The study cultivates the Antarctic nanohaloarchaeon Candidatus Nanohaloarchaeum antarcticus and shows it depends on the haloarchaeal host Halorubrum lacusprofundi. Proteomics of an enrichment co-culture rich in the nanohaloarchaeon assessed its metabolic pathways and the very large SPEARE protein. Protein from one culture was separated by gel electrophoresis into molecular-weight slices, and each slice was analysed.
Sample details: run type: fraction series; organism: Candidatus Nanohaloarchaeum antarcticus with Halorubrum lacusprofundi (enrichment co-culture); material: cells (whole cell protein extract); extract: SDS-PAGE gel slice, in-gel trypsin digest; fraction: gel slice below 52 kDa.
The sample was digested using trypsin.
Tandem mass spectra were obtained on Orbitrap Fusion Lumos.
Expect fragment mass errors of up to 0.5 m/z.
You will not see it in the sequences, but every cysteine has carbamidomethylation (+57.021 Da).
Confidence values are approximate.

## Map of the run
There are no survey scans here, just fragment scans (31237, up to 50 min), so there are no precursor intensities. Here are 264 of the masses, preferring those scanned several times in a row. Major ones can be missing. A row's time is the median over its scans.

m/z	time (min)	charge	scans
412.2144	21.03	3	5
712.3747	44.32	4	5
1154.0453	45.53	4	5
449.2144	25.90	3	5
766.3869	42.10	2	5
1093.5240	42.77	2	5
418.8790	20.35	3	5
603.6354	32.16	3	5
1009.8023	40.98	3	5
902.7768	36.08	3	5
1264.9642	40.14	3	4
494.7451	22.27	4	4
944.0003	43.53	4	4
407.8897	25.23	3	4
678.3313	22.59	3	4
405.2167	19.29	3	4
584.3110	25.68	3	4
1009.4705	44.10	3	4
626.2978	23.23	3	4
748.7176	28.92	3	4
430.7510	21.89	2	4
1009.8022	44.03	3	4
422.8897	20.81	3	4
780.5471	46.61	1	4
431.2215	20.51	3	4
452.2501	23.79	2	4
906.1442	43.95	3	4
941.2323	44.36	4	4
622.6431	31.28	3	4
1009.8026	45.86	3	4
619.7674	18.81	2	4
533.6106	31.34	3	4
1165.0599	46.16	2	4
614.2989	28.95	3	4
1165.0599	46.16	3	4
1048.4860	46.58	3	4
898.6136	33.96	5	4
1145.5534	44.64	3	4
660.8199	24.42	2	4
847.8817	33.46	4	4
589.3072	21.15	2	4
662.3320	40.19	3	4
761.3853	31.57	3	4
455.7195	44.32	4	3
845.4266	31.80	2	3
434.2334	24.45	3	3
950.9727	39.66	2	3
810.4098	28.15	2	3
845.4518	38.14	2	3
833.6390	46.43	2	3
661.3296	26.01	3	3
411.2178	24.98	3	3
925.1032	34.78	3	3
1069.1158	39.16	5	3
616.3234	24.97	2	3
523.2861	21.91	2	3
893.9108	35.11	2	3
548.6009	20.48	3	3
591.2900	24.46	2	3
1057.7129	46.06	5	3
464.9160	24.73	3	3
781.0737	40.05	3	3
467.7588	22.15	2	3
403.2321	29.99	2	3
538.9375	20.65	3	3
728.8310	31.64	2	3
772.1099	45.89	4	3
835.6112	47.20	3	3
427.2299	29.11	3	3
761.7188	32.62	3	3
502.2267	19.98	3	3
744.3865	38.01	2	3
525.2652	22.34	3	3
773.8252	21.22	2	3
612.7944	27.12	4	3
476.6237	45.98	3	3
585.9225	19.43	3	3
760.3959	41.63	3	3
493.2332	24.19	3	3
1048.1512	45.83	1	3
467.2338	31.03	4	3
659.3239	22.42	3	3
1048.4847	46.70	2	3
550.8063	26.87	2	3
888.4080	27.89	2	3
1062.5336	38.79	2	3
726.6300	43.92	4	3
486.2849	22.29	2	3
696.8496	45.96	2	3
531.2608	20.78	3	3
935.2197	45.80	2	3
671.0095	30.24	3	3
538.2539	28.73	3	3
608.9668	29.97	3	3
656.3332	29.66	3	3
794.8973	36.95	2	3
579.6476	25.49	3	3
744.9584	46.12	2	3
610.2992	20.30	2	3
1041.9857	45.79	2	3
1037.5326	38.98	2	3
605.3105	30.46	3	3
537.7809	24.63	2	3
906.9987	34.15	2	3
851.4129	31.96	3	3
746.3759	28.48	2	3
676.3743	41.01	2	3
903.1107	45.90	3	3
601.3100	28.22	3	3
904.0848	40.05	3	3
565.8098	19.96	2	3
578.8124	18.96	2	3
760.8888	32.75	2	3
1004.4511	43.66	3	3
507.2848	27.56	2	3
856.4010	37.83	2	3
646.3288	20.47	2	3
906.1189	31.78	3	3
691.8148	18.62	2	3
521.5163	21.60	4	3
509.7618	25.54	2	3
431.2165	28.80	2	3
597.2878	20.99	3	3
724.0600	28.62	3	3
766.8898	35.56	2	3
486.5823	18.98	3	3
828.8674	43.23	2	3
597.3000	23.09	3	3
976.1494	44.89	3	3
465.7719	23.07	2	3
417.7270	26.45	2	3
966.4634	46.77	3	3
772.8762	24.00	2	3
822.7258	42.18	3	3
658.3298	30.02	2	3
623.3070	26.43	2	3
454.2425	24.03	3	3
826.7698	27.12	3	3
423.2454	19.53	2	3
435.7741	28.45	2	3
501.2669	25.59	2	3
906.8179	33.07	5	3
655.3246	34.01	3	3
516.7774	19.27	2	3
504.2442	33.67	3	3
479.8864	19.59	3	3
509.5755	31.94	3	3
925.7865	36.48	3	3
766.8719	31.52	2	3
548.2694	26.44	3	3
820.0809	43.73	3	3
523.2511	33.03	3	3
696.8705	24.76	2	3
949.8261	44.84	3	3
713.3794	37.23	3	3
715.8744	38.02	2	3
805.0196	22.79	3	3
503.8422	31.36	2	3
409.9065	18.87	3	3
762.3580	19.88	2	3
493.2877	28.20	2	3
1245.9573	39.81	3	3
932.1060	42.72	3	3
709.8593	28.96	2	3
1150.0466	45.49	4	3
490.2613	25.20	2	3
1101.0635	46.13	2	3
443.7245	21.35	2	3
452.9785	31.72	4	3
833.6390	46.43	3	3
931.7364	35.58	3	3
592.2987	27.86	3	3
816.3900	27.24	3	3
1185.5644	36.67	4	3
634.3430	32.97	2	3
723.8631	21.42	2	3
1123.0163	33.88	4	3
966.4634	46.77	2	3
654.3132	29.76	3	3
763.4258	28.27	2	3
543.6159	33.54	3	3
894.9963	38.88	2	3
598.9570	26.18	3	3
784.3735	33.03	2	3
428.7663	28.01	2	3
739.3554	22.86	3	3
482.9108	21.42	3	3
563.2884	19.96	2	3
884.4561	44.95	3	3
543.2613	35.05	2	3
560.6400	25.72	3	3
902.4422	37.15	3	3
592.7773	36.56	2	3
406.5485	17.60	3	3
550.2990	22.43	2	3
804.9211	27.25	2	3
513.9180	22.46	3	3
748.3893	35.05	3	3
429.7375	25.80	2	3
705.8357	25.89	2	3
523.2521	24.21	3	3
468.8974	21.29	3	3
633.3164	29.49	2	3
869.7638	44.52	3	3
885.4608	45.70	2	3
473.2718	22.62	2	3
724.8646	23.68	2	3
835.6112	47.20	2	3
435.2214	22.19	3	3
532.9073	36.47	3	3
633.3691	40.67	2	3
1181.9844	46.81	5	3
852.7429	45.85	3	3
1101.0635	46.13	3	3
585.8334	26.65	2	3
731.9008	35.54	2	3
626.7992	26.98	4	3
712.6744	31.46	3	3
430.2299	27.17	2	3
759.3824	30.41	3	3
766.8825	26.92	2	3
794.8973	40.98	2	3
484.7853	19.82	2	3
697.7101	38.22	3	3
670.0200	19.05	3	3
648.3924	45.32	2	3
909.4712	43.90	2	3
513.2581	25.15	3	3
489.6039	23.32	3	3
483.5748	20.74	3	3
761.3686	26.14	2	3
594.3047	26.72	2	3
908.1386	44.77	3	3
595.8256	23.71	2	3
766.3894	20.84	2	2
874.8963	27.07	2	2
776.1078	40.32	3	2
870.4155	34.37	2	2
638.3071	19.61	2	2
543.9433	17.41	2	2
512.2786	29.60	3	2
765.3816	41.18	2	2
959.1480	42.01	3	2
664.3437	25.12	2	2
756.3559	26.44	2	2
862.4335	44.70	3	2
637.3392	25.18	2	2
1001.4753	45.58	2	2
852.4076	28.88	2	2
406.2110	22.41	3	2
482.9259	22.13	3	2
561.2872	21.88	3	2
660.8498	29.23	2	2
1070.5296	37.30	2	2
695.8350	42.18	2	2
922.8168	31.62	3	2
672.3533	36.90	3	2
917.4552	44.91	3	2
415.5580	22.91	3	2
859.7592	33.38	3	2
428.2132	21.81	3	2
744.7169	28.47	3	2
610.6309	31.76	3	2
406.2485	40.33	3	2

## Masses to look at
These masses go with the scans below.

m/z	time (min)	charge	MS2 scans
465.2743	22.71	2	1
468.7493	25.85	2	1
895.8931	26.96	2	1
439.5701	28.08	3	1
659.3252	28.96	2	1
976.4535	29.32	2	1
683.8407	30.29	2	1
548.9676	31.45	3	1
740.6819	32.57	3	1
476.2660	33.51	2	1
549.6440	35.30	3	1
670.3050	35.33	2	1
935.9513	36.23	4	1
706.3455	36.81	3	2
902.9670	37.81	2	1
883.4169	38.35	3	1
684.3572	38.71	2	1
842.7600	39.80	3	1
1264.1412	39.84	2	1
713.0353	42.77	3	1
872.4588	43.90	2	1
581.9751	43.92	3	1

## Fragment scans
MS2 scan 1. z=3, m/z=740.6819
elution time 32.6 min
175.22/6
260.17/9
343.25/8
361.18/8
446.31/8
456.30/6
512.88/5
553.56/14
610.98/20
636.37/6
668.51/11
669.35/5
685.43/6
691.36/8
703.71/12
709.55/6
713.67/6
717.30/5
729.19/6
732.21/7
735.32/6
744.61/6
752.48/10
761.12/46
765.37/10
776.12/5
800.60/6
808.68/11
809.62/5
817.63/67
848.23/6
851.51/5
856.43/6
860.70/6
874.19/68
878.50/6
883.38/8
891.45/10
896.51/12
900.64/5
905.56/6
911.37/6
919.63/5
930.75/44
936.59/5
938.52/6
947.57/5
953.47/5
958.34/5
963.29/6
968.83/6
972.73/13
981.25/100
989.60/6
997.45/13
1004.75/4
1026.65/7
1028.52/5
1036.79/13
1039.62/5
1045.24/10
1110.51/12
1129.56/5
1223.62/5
Ions assigned:
| m/z | ion |
|---|---|
| 175.22 | y1 |
| 260.17 | b2 |
| 343.25 | b3-H2O |
| 361.18 | b3 |
| 456.30 | b4-H2O |
| 553.56 | y9++ |
| 610.98 | y10++ |
| 668.51 | y11++ |
| 703.71 | y12++ |
| 761.12 | y13++ |
| 808.68 | y14-H2O++ |
| 817.63 | y14++ |
| 874.19 | y15++ |
| 891.45 | y7 |
| 900.64 | b16++ |
| 930.75 | y16++ |
| 981.25 | y17++ |
| 1045.24 | y18++ |
Best candidate: MQTLLLNADDVDENARMDR
Chance of being right: 0.99
Runners-up: -

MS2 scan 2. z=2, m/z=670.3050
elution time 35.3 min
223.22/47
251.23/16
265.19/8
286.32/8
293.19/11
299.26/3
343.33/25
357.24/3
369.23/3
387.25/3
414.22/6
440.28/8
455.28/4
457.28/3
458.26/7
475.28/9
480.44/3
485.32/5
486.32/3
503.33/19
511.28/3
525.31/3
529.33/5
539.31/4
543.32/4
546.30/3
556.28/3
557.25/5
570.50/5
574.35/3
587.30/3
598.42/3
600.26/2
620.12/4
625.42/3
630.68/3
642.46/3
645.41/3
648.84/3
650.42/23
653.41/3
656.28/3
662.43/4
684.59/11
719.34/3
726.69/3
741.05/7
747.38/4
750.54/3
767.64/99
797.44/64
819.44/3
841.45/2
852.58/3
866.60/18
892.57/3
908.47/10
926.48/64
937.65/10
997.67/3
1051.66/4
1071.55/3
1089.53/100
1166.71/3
Ions assigned:
| m/z | ion |
|---|---|
| 223.22 | a2 |
| 251.23 | b2 |
| 343.33 | y3 |
| 414.22 | b3 |
| 485.32 | y4-H2O |
| 503.33 | y4 |
| 525.31 | b4-H2O |
| 543.32 | b4 |
| 650.42 | y5 |
| 797.44 | y6 |
| 819.44 | b6-H2O |
| 908.47 | y7-H2O |
| 926.48 | y7 |
| 1071.55 | y8-H2O |
| 1089.53 | y8 |
Best candidate: SYYEFFCPVK
Chance of being right: 0.99
Runners-up: -

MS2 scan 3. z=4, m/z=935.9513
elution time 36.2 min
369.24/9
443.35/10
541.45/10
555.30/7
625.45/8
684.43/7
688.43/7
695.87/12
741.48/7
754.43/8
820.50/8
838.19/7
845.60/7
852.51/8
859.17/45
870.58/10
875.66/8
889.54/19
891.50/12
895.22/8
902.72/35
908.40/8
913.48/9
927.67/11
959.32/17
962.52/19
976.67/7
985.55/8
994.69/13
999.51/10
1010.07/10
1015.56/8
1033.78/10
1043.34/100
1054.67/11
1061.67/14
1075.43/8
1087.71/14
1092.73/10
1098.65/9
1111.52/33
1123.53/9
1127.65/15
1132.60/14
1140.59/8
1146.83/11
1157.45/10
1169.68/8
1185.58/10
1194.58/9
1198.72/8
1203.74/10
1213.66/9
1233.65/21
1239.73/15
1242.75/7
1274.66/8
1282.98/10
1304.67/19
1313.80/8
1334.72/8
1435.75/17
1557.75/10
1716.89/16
Ions assigned:
| m/z | ion |
|---|---|
| 625.45 | y7 |
| 688.43 | b6 |
| 695.87 | y22+++ |
| 741.48 | b7-H2O |
| 754.43 | y8 |
| 859.17 | y18++ |
| 891.50 | y9 |
| 902.72 | y19++ |
| 913.48 | b9-H2O |
| 959.32 | y20++ |
| 962.52 | y10 |
| 985.55 | y21-H2O++ |
| 994.69 | y21++ |
| 1043.34 | y22++ |
| 1061.67 | y11 or b21++ |
| 1092.73 | y23++ |
| 1127.65 | b11 |
| 1132.60 | y12 |
| 1157.45 | y24++ |
| 1233.65 | y13 |
| 1242.75 | b12 |
| 1304.67 | y14 |
| 1313.80 | b13 |
| 1435.75 | y15 |
| 1557.75 | b15 |
| 1716.89 | y18 |
Best candidate: SQETIEADGPVDADEVPAISPALMATAVAHEGHAGGAR
Chance of being right: 0.99
Runners-up: -

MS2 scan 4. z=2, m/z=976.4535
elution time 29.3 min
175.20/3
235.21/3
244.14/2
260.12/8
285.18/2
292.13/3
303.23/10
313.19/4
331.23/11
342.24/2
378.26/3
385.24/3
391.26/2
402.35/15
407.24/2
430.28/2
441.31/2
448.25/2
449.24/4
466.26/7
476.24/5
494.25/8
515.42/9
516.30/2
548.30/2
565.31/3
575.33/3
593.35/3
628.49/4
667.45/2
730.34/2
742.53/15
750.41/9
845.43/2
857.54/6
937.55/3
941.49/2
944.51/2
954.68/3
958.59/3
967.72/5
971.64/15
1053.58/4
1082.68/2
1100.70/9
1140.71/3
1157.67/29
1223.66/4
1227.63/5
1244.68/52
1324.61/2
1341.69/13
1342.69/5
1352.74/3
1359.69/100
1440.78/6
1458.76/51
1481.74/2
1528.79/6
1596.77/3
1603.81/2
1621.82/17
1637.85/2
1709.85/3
Ions assigned:
| m/z | ion |
|---|---|
| 260.12 | b3 |
| 285.18 | y2-H2O |
| 303.23 | y2 |
| 313.19 | b4-H2O |
| 331.23 | b4 |
| 385.24 | y3-NH3 |
| 402.35 | y3 |
| 466.26 | a5 |
| 476.24 | b5-H2O |
| 494.25 | b5 |
| 515.42 | y4 |
| 516.30 | y4 M+1 |
| 565.31 | a6 |
| 575.33 | b6-H2O |
| 593.35 | b6 |
| 628.49 | y5 |
| 742.53 | y6 |
| 857.54 | y7 |
| 954.68 | y8-NH3 |
| 967.72 | parent-H2O++ |
| 971.64 | y8 |
| 1082.68 | y9-H2O |
| 1100.70 | y9 |
| 1140.71 | y10-NH3 |
| 1157.67 | y10 |
| 1227.63 | y11-NH3 |
| 1244.68 | y11 |
| 1324.61 | b13 |
| 1341.69 | y12-H2O |
| 1359.69 | y12 |
| 1440.78 | y13-H2O |
| 1458.76 | y13 |
| 1603.81 | y14-H2O |
| 1621.82 | y14 |
Best candidate: SDGAYVDSGENDNLIVQR
Chance of being right: 0.99
Runners-up: -

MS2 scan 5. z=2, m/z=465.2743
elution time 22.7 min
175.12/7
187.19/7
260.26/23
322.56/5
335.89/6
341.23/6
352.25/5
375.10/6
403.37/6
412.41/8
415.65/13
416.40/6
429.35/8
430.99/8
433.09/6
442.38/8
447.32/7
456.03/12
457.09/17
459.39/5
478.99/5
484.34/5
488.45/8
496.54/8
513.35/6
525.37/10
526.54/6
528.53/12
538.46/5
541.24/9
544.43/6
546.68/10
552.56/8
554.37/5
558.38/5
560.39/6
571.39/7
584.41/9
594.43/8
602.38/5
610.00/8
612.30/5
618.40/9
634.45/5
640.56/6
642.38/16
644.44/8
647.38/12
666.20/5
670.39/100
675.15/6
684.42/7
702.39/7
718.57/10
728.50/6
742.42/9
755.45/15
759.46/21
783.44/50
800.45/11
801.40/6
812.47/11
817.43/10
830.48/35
Ions assigned:
| m/z | ion |
|---|---|
| 260.26 | y2 |
| 442.38 | b4 |
| 513.35 | a5 |
| 541.24 | b5 |
| 642.38 | a6 |
| 644.44 | y5 |
| 670.39 | b6 |
| 742.42 | y6-NH3 |
| 755.45 | a7 |
| 759.46 | y6 |
| 783.44 | b7 |
| 812.47 | y7-H2O |
| 830.48 | y7 |
Best candidate: VADRVELK
Chance of being right: 0.95
Runners-up: -

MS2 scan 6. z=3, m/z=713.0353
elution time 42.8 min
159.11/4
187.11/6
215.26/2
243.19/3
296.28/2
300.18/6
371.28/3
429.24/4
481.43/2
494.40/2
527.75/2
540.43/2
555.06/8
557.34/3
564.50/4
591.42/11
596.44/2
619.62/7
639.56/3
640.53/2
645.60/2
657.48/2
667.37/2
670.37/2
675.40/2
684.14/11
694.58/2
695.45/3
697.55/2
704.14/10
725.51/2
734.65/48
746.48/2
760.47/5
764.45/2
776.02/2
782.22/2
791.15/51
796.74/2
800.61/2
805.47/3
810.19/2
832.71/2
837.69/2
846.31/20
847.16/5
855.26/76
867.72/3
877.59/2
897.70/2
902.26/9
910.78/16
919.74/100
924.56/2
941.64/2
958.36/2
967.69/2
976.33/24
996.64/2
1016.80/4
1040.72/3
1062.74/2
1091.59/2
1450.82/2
Ions assigned:
| m/z | ion |
|---|---|
| 159.11 | a2 |
| 187.11 | b2 |
| 300.18 | b3 |
| 429.24 | b4 |
| 555.06 | y9++ |
| 557.34 | b5 |
| 591.42 | y5 |
| 619.62 | y10++ |
| 670.37 | b6 |
| 684.14 | y11++ |
| 734.65 | y12++ |
| 791.15 | y13++ |
| 805.47 | y7 |
| 846.31 | y14-H2O++ or y14-NH3++ |
| 855.26 | y14++ |
| 910.78 | y15-H2O++ |
| 919.74 | y15++ |
| 976.33 | y16++ |
| 1450.82 | y12-NH3 |
Best candidate: DALEQITEEFRTLPFATR
Chance of being right: 0.99
Runners-up: -

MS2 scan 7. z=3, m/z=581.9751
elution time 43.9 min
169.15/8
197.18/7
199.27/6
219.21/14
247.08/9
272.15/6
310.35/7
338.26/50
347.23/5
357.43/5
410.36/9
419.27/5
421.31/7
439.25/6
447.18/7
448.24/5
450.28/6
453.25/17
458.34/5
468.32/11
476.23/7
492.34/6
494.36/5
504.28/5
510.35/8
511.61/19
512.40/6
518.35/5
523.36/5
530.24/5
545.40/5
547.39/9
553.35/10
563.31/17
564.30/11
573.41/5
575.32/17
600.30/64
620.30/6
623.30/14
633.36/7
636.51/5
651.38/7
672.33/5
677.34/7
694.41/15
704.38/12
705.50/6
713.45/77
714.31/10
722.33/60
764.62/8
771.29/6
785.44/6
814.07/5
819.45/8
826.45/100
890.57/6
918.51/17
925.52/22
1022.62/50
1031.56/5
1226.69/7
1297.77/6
Ions assigned:
| m/z | ion |
|---|---|
| 219.21 | a2 |
| 247.08 | b2 |
| 338.26 | y2 |
| 410.36 | b8++ |
| 419.27 | a4 |
| 447.18 | b4 |
| 453.25 | y3 |
| 511.61 | y8++ |
| 518.35 | b5 |
| 547.39 | a6 |
| 575.32 | b6 |
| 600.30 | y4 |
| 713.45 | y5 |
| 714.31 | y5 M+1 |
| 722.33 | b7 |
| 785.44 | b14++ |
| 814.07 | y14-H2O++ |
| 819.45 | b8 |
| 826.45 | y6 |
| 918.51 | b9 |
| 925.52 | y7 |
| 1022.62 | y8 |
| 1031.56 | b10 |
| 1226.69 | y10 |
| 1297.77 | y11 |
Best candidate: VFAEAGFPVLLFDYR
Chance of being right: 0.99
Runners-up: -

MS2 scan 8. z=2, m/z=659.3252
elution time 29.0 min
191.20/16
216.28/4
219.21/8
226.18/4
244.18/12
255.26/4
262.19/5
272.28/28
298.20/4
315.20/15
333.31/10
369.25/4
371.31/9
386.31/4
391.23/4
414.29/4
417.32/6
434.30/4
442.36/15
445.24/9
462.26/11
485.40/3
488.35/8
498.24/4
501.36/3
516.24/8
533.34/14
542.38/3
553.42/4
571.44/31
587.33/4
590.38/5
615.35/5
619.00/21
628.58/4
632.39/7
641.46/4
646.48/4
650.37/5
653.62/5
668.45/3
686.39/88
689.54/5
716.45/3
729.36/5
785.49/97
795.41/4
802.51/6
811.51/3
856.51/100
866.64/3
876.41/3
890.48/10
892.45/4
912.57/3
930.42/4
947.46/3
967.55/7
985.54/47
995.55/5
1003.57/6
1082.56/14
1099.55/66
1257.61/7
Ions assigned:
| m/z | ion |
|---|---|
| 191.20 | a2 |
| 219.21 | b2 |
| 255.26 | y2-NH3 |
| 272.28 | y2 |
| 315.20 | b3-H2O |
| 333.31 | b3 |
| 371.31 | y3 |
| 434.30 | a4 |
| 442.36 | y4 |
| 445.24 | b4-NH3 |
| 462.26 | b4 |
| 516.24 | b5-NH3 |
| 533.34 | b5 |
| 553.42 | y5-H2O |
| 571.44 | y5 |
| 615.35 | b6-NH3 |
| 632.39 | b6 |
| 650.37 | parent-H2O++ |
| 668.45 | y6-H2O |
| 686.39 | y6 |
| 729.36 | b7-H2O |
| 785.49 | y7 |
| 856.51 | y8 |
| 876.41 | b8 |
| 930.42 | b9-NH3 |
| 947.46 | b9 |
| 967.55 | y9-H2O |
| 985.54 | y9 |
| 1082.56 | y10-NH3 |
| 1099.55 | y10 |
Best candidate: AFNEAVDEAVPR
Chance of being right: 0.99
Runners-up: -

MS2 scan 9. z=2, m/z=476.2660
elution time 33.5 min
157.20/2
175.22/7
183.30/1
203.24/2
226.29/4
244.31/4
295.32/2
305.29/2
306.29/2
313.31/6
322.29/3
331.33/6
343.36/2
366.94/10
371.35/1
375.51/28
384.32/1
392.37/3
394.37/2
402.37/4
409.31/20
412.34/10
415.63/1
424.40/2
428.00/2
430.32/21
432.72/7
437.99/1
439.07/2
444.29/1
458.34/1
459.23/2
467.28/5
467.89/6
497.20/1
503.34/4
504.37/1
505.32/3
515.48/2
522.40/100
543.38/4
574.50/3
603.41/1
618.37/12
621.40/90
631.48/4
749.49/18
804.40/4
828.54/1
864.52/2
Ions assigned:
| m/z | ion |
|---|---|
| 203.24 | b2 |
| 313.31 | b3-H2O |
| 322.29 | y2 |
| 331.33 | b3 |
| 375.51 | y6++ |
| 392.37 | y3-NH3 |
| 402.37 | a4 |
| 409.31 | y3 |
| 412.34 | b4-H2O |
| 430.32 | b4 |
| 467.28 | parent-H2O++ |
| 505.32 | y4-NH3 |
| 522.40 | y4 |
| 543.38 | b5 |
| 621.40 | y5 |
| 749.49 | y6 |
Best candidate: SDKVLSFR
Chance of being right: 0.99
Runners-up: -

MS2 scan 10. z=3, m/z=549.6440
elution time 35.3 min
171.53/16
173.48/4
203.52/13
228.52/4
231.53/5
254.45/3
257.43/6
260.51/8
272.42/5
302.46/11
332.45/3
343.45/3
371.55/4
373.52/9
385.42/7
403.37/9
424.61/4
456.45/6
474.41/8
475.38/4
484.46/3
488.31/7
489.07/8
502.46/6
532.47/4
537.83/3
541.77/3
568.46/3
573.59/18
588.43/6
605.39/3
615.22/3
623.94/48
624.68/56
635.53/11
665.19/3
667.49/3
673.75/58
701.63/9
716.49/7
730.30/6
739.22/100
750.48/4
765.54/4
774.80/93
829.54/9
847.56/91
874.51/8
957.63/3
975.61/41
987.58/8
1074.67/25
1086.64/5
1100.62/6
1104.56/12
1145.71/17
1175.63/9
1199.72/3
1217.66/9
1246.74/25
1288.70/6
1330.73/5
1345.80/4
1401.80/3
Ions assigned:
| m/z | ion |
|---|---|
| 302.46 | b3 |
| 373.52 | y3 |
| 424.61 | y7++ |
| 474.41 | a5 |
| 484.46 | b5-H2O |
| 502.46 | b5 |
| 537.83 | y9++ |
| 573.59 | y10++ or b6 |
| 623.94 | y11++ |
| 635.53 | y5 |
| 673.75 | y12++ |
| 739.22 | y13++ |
| 750.48 | y6 |
| 774.80 | y14++ |
| 829.54 | y7-H2O |
| 847.56 | y7 |
| 957.63 | y8-H2O |
| 975.61 | y8 |
| 1074.67 | y9 |
| 1145.71 | y10 |
| 1246.74 | y11 |
| 1345.80 | y12 |
Best candidate: VAMVTAVKPDFDILK
Chance of being right: 0.99
Runners-up: -

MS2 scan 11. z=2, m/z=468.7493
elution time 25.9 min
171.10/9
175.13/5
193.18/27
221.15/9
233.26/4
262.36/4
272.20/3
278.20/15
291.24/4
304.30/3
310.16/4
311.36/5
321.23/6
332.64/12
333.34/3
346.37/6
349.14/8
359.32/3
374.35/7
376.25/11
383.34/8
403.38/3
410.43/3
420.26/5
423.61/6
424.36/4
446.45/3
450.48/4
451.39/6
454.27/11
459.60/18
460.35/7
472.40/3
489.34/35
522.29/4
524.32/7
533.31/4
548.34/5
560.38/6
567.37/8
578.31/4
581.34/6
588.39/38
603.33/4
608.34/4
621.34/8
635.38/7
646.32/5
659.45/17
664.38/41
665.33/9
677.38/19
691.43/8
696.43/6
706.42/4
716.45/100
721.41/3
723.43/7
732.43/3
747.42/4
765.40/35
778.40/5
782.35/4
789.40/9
Ions assigned:
| m/z | ion |
|---|---|
| 175.13 | y1 |
| 193.18 | a2 |
| 221.15 | b2 |
| 278.20 | b3 |
| 349.14 | b4 |
| 376.25 | y3 |
| 420.26 | a5 |
| 459.60 | parent-H2O++ |
| 489.34 | y4 |
| 533.31 | a6 |
| 588.39 | y5 |
| 659.45 | y6 |
| 716.45 | y7 |
Best candidate: GYGAVLNSR
Chance of being right: 0.99
Runners-up: -

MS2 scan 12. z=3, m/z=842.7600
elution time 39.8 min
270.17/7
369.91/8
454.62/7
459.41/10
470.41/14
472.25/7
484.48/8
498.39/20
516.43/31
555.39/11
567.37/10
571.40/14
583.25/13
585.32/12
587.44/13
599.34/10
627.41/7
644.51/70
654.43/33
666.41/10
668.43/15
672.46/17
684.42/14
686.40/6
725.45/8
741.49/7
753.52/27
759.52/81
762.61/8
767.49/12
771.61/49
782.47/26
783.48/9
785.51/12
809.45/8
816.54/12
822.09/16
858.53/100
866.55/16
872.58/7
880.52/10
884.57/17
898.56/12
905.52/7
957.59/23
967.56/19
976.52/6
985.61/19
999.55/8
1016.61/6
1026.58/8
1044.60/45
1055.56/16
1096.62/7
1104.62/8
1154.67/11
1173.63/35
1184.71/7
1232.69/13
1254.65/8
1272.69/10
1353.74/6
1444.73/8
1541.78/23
Ions assigned:
| m/z | ion |
|---|---|
| 459.41 | y4 |
| 498.39 | y5-H2O |
| 516.43 | y5 |
| 587.44 | y6 |
| 627.41 | y7-NH3 |
| 644.51 | y7 |
| 654.43 | b7-H2O |
| 668.43 | b14-H2O++ |
| 672.46 | b7 |
| 741.49 | y8-H2O |
| 753.52 | b8-H2O |
| 759.52 | y8 |
| 762.61 | y16-H2O++ |
| 771.61 | y16++ |
| 785.51 | b16++ |
| 822.09 | y17++ |
| 858.53 | y9 |
| 866.55 | b9-H2O |
| 884.57 | b9 |
| 957.59 | y10 |
| 967.56 | b10-H2O |
| 985.61 | b10 |
| 1026.58 | y11-H2O |
| 1044.60 | y11 |
| 1154.67 | y24-H2O++ |
| 1173.63 | y12 |
| 1254.65 | b13 |
| 1272.69 | y13 |
| 1353.74 | b14 |
| 1444.73 | y15 |
| 1541.78 | y16 |
Best candidate: TVDGDLAVITPGDVESVVDGAGGINR
Chance of being right: 0.99
Runners-up: -

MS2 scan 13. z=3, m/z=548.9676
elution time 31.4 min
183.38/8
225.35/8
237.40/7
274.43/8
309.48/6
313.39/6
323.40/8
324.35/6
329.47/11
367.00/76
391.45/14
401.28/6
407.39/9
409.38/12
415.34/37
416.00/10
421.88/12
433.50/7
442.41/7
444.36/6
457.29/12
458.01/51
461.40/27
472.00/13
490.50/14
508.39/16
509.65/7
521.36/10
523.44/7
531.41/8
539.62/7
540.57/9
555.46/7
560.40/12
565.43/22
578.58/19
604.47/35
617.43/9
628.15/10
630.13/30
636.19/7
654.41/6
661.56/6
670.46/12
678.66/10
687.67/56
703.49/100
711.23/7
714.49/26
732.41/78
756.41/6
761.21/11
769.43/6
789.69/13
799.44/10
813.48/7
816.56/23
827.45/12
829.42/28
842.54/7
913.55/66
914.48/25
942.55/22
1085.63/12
Ions assigned:
| m/z | ion |
|---|---|
| 367.00 | b7++ |
| 391.45 | y3 |
| 415.34 | b8++ |
| 457.29 | y8++ |
| 461.40 | b4 |
| 472.00 | b9++ |
| 490.50 | y4 |
| 521.36 | b10++ |
| 560.40 | b5 |
| 578.58 | b11++ |
| 604.47 | y5 |
| 617.43 | b6 |
| 628.15 | b12++ |
| 661.56 | y12++ |
| 703.49 | y6 |
| 711.23 | y13++ |
| 732.41 | b7 |
| 816.56 | y7 |
| 829.42 | b8 |
| 913.55 | y8 |
| 914.48 | y8 M+1 |
| 942.55 | b9 |
| 1085.63 | y10 |
Best candidate: SHVHVGDPIVNVMLK
Chance of being right: 0.99
Runners-up: -

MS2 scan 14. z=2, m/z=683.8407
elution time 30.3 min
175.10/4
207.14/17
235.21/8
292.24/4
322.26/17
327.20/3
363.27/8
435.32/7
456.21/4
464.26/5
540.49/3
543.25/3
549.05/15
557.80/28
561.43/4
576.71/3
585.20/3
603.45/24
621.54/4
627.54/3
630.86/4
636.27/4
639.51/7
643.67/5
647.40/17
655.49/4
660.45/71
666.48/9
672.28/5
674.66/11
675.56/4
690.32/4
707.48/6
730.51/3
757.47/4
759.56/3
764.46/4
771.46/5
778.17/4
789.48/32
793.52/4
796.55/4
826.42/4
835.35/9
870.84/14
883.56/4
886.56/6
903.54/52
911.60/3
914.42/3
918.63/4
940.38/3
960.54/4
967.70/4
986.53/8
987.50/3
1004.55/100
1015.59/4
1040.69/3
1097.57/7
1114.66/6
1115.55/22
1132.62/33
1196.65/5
Ions assigned:
| m/z | ion |
|---|---|
| 175.10 | y1 |
| 207.14 | a2 |
| 235.21 | b2 |
| 322.26 | y2 |
| 363.27 | b3 |
| 435.32 | y3 |
| 464.26 | b4 |
| 557.80 | y10-H2O++ |
| 561.43 | b5-NH3 |
| 603.45 | y5 |
| 660.45 | y6 |
| 674.66 | parent-H2O++ |
| 690.32 | b6-NH3 |
| 707.48 | b6 |
| 764.46 | b7 |
| 771.46 | y7-H2O |
| 789.48 | y7 |
| 886.56 | y8-NH3 |
| 903.54 | y8 |
| 914.42 | b9-H2O |
| 986.53 | y9-H2O |
| 1004.55 | y9 |
| 1114.66 | y10-H2O |
| 1115.55 | y10-NH3 |
| 1132.62 | y10 |
Best candidate: AYQTNEGPAIFR
Chance of being right: 0.99
Runners-up: -

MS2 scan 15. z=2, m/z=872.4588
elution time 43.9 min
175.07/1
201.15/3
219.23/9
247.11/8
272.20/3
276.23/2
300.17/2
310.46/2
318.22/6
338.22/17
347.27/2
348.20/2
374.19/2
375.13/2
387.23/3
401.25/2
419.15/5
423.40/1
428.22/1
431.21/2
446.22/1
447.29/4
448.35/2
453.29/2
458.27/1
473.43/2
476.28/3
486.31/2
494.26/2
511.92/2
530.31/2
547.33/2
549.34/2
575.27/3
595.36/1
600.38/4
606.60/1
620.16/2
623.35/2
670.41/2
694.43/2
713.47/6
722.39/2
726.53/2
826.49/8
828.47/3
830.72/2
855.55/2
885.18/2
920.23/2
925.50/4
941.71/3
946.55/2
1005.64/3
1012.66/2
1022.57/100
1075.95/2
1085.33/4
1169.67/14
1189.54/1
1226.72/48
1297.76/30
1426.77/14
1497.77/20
Same neutral mass as scan 7, at another charge and at about the same time. Shared peaks include scan 7's y4, y5, y6, y7, y8, y8++, y10 and y11.
Ions assigned:
| m/z | ion |
|---|---|
| 219.23 | a2 |
| 247.11 | b2 |
| 318.22 | b3 |
| 338.22 | y2 |
| 419.15 | a4 |
| 447.29 | b4 |
| 453.29 | y3 |
| 511.92 | y8++ |
| 575.27 | b6 |
| 600.38 | y4 |
| 713.47 | y5 |
| 722.39 | b7 |
| 826.49 | y6 |
| 925.50 | y7 |
| 1005.64 | y8-NH3 |
| 1022.57 | y8 |
| 1169.67 | y9 |
| 1226.72 | y10 |
| 1297.76 | y11 |
| 1426.77 | y12 |
| 1497.77 | y13 |
Best candidate: VFAEAGFPVLLFDYR
Chance of being right: 0.99
Runners-up: -

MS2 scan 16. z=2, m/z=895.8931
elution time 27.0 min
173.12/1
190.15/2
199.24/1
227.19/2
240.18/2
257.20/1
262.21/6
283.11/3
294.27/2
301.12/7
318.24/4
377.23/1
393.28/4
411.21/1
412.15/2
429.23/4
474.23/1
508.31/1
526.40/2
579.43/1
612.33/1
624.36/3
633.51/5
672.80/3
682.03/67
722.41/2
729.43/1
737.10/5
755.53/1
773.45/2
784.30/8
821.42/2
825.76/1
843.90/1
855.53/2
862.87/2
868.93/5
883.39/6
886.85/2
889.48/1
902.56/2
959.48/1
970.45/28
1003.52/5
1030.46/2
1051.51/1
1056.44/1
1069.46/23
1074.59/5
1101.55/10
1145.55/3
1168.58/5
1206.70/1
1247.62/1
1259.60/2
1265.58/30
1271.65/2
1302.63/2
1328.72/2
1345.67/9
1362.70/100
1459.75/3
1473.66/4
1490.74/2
Ions assigned:
| m/z | ion |
|---|---|
| 262.21 | y2 |
| 283.11 | b3-H2O |
| 301.12 | b3 |
| 377.23 | y3 |
| 412.15 | b4-NH3 |
| 429.23 | b4 |
| 624.36 | y5 |
| 633.51 | y11++ |
| 682.03 | y12++ |
| 722.41 | b7 |
| 784.30 | y6 |
| 821.42 | b8 |
| 883.39 | y7 |
| 886.85 | parent-H2O++ |
| 970.45 | y8 |
| 1069.46 | y9 |
| 1168.58 | y10 |
| 1265.58 | y11 |
| 1345.67 | y12-NH3 |
| 1362.70 | y12 |
| 1473.66 | y13-NH3 |
| 1490.74 | y13 |
Best candidate: DGQQPPVVSVCCSDSR
Chance of being right: 0.99
Runners-up: -

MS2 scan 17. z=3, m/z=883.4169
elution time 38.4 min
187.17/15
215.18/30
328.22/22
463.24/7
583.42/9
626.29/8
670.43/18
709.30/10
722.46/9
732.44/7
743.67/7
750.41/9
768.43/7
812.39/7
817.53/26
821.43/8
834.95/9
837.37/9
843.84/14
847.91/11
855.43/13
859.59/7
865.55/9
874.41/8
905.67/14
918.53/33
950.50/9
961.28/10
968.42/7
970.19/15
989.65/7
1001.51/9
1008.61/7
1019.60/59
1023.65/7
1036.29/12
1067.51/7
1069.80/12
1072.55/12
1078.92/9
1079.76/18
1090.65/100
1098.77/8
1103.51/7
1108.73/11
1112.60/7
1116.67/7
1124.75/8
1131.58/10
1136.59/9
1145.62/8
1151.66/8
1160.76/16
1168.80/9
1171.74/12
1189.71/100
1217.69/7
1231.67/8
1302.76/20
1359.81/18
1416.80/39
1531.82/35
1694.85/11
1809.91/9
Ions assigned:
| m/z | ion |
|---|---|
| 187.17 | a2 |
| 215.18 | b2 |
| 328.22 | b3 |
| 463.24 | a4 |
| 583.42 | y5 |
| 670.43 | y6 |
| 709.30 | b6 |
| 817.53 | y7 |
| 821.43 | b7-NH3 |
| 847.91 | y16++ |
| 865.55 | b16++ |
| 905.67 | y17++ |
| 918.53 | y8 |
| 970.19 | y18++ |
| 989.65 | b18++ |
| 1001.51 | y9-H2O |
| 1019.60 | y9 |
| 1067.51 | b20-H2O++ |
| 1072.55 | y10-H2O |
| 1078.92 | y20++ |
| 1090.65 | y10 |
| 1116.67 | b9 |
| 1151.66 | y21-H2O++ |
| 1160.76 | y21++ |
| 1171.74 | y11-H2O |
| 1189.71 | y11 |
| 1231.67 | b10 |
| 1302.76 | y12 |
| 1359.81 | y13 |
| 1416.80 | y14 |
| 1531.82 | y15 |
| 1694.85 | y16 |
| 1809.91 | y17 |
Best candidate: DVLYSMEDYDGGIVATTFSSHIAR selected as M+1
Chance of being right: 0.99
Runners-up: -

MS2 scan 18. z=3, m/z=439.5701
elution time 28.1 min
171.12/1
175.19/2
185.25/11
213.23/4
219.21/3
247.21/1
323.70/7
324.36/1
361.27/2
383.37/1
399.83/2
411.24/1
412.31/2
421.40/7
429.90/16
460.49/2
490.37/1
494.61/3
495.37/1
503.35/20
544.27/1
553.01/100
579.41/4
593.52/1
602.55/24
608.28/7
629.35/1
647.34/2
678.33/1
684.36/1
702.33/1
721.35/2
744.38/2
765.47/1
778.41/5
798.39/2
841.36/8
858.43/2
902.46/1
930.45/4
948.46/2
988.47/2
Ions assigned:
| m/z | ion |
|---|---|
| 175.19 | y1 |
| 185.25 | a2 |
| 213.23 | b2 |
| 323.70 | y5++ |
| 361.27 | y3 |
| 429.90 | y7++ |
| 503.35 | y8++ |
| 553.01 | y9++ |
| 602.55 | y10++ |
| 744.38 | y6-NH3 |
| 841.36 | y7-NH3 |
| 858.43 | y7 |
Best candidate: LVVFPDREGER
Chance of being right: 0.99
Runners-up: -

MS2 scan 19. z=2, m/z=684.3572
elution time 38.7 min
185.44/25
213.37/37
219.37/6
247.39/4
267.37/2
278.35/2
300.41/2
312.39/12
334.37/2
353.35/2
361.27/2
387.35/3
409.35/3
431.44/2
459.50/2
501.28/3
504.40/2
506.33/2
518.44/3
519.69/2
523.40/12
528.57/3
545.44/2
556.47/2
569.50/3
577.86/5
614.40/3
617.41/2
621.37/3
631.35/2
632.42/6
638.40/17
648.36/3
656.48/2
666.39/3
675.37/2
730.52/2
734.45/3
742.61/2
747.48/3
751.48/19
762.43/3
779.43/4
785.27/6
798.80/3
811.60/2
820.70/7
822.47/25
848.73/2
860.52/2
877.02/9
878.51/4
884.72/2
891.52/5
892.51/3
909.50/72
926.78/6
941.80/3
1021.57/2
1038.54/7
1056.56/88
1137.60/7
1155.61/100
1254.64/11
Ions assigned:
| m/z | ion |
|---|---|
| 185.44 | a2 |
| 213.37 | b2 |
| 278.35 | y2 |
| 312.39 | b3 |
| 409.35 | y3 |
| 431.44 | a4 |
| 506.33 | y4-NH3 |
| 518.44 | a5 |
| 523.40 | y4 |
| 617.41 | b6 |
| 621.37 | y5-NH3 |
| 638.40 | y5 |
| 730.52 | b7 |
| 734.45 | y6-NH3 |
| 751.48 | y6 |
| 822.47 | y7 |
| 891.52 | y8-H2O |
| 909.50 | y8 |
| 1038.54 | y9-H2O |
| 1056.56 | y9 |
| 1137.60 | y10-H2O |
| 1155.61 | y10 |
| 1254.64 | y11 |
Best candidate: IVVFSAIDNMMK
Chance of being right: 0.99
Runners-up: -

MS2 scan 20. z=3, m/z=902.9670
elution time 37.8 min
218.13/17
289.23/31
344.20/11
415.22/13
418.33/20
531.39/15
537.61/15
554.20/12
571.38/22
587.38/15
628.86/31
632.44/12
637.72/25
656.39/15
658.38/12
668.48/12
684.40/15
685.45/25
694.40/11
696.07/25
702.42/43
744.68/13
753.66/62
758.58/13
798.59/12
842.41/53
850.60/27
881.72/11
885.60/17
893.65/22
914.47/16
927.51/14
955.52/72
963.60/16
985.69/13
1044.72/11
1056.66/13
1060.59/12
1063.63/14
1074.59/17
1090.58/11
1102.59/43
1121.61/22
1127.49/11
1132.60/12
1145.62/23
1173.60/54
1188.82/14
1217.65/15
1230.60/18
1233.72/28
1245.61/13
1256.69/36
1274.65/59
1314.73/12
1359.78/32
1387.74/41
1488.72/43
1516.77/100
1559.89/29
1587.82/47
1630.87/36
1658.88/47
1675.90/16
Ions assigned: none
Best candidate: unassigned

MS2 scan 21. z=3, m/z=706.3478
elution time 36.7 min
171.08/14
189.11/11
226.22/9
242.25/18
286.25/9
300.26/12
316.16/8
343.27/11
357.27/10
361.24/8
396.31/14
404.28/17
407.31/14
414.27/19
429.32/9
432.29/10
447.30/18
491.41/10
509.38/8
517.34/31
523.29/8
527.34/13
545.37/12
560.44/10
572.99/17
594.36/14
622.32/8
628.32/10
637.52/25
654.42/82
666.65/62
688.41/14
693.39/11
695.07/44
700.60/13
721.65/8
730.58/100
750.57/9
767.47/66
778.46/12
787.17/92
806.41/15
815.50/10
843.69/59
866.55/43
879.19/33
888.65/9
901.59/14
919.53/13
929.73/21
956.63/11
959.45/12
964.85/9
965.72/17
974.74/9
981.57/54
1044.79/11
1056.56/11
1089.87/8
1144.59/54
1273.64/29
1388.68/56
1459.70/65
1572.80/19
Ions assigned:
| m/z | ion |
|---|---|
| 171.08 | b2-H2O |
| 189.11 | b2 |
| 242.25 | b3-H2O |
| 343.27 | b4-H2O |
| 361.24 | b4 |
| 404.28 | y3 |
| 432.29 | b5 |
| 491.41 | y8++ |
| 517.34 | y4 |
| 527.34 | b6-H2O |
| 545.37 | b6 |
| 572.99 | y9++ |
| 628.32 | y10-H2O++ |
| 637.52 | y10++ |
| 654.42 | y5 |
| 695.07 | y11++ |
| 700.60 | parent-H2O+++ |
| 730.58 | y12++ |
| 767.47 | y6 |
| 787.17 | y13++ |
| 843.69 | y14++ |
| 866.55 | y7 |
| 879.19 | y15++ |
| 929.73 | y16++ |
| 964.85 | y17++ |
| 981.57 | y8 |
| 1144.59 | y9 |
| 1273.64 | y10 |
| 1388.68 | y11 |
| 1459.70 | y12 |
| 1572.80 | y13 |
Best candidate: STATALLADEYDVIHLNDR
Chance of being right: 0.90
Runners-up: -

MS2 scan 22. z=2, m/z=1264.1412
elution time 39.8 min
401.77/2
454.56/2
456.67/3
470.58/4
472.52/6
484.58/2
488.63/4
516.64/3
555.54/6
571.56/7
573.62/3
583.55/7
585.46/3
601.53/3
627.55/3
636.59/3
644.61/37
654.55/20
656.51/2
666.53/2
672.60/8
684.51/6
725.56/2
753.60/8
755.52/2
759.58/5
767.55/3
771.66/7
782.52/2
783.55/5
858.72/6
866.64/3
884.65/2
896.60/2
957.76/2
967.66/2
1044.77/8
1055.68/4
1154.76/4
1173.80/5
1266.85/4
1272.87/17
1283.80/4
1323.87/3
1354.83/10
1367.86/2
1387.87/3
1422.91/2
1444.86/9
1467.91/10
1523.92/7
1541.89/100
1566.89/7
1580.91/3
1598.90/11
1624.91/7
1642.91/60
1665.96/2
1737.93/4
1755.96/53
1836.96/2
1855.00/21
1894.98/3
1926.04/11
Ions assigned:
| m/z | ion |
|---|---|
| 516.64 | y5 |
| 573.62 | a6 |
| 583.55 | b6-H2O |
| 601.53 | b6 |
| 627.55 | y7-NH3 |
| 644.61 | y7 |
| 654.55 | b7-H2O |
| 672.60 | b7 |
| 753.60 | b8-H2O |
| 759.58 | y8 |
| 858.72 | y9 |
| 866.64 | b9-H2O |
| 884.65 | b9 |
| 967.66 | b10-H2O |
| 1044.77 | y11 |
| 1173.80 | y12 |
| 1272.87 | y13 |
| 1387.87 | y14 |
| 1444.86 | y15 |
| 1523.92 | y16-H2O |
| 1541.89 | y16 |
| 1624.91 | y17-H2O |
| 1642.91 | y17 |
| 1737.93 | y18-H2O |
| 1755.96 | y18 |
| 1855.00 | y19 |
| 1926.04 | y20 |
Best candidate: TVDGDLAVITPGDVESVVDGAGGINR selected as M+1
Chance of being right: 0.99
Runners-up: -

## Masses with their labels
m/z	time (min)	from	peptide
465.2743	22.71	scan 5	VADRVELK
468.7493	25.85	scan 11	GYGAVLNSR
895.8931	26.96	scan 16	DGQQPPVVSVCCSDSR
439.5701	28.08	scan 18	LVVFPDREGER
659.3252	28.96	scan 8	AFNEAVDEAVPR
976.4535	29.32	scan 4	SDGAYVDSGENDNLIVQR
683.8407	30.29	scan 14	AYQTNEGPAIFR
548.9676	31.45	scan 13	SHVHVGDPIVNVMLK
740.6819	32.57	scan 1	MQTLLLNADDVDENARMDR
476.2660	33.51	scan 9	SDKVLSFR
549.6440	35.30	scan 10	VAMVTAVKPDFDILK
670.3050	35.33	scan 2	SYYEFFCPVK
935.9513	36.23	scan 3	SQETIEADGPVDADEVPAISPALMATAVAHEGHAGGAR
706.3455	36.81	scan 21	STATALLADEYDVIHLNDR
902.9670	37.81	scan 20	unknown
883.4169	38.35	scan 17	DVLYSMEDYDGGIVATTFSSHIAR selected as M+1
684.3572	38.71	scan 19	IVVFSAIDNMMK
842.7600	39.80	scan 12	TVDGDLAVITPGDVESVVDGAGGINR
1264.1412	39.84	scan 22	TVDGDLAVITPGDVESVVDGAGGINR selected as M+1
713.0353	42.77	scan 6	DALEQITEEFRTLPFATR
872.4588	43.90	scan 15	VFAEAGFPVLLFDYR
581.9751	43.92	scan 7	VFAEAGFPVLLFDYR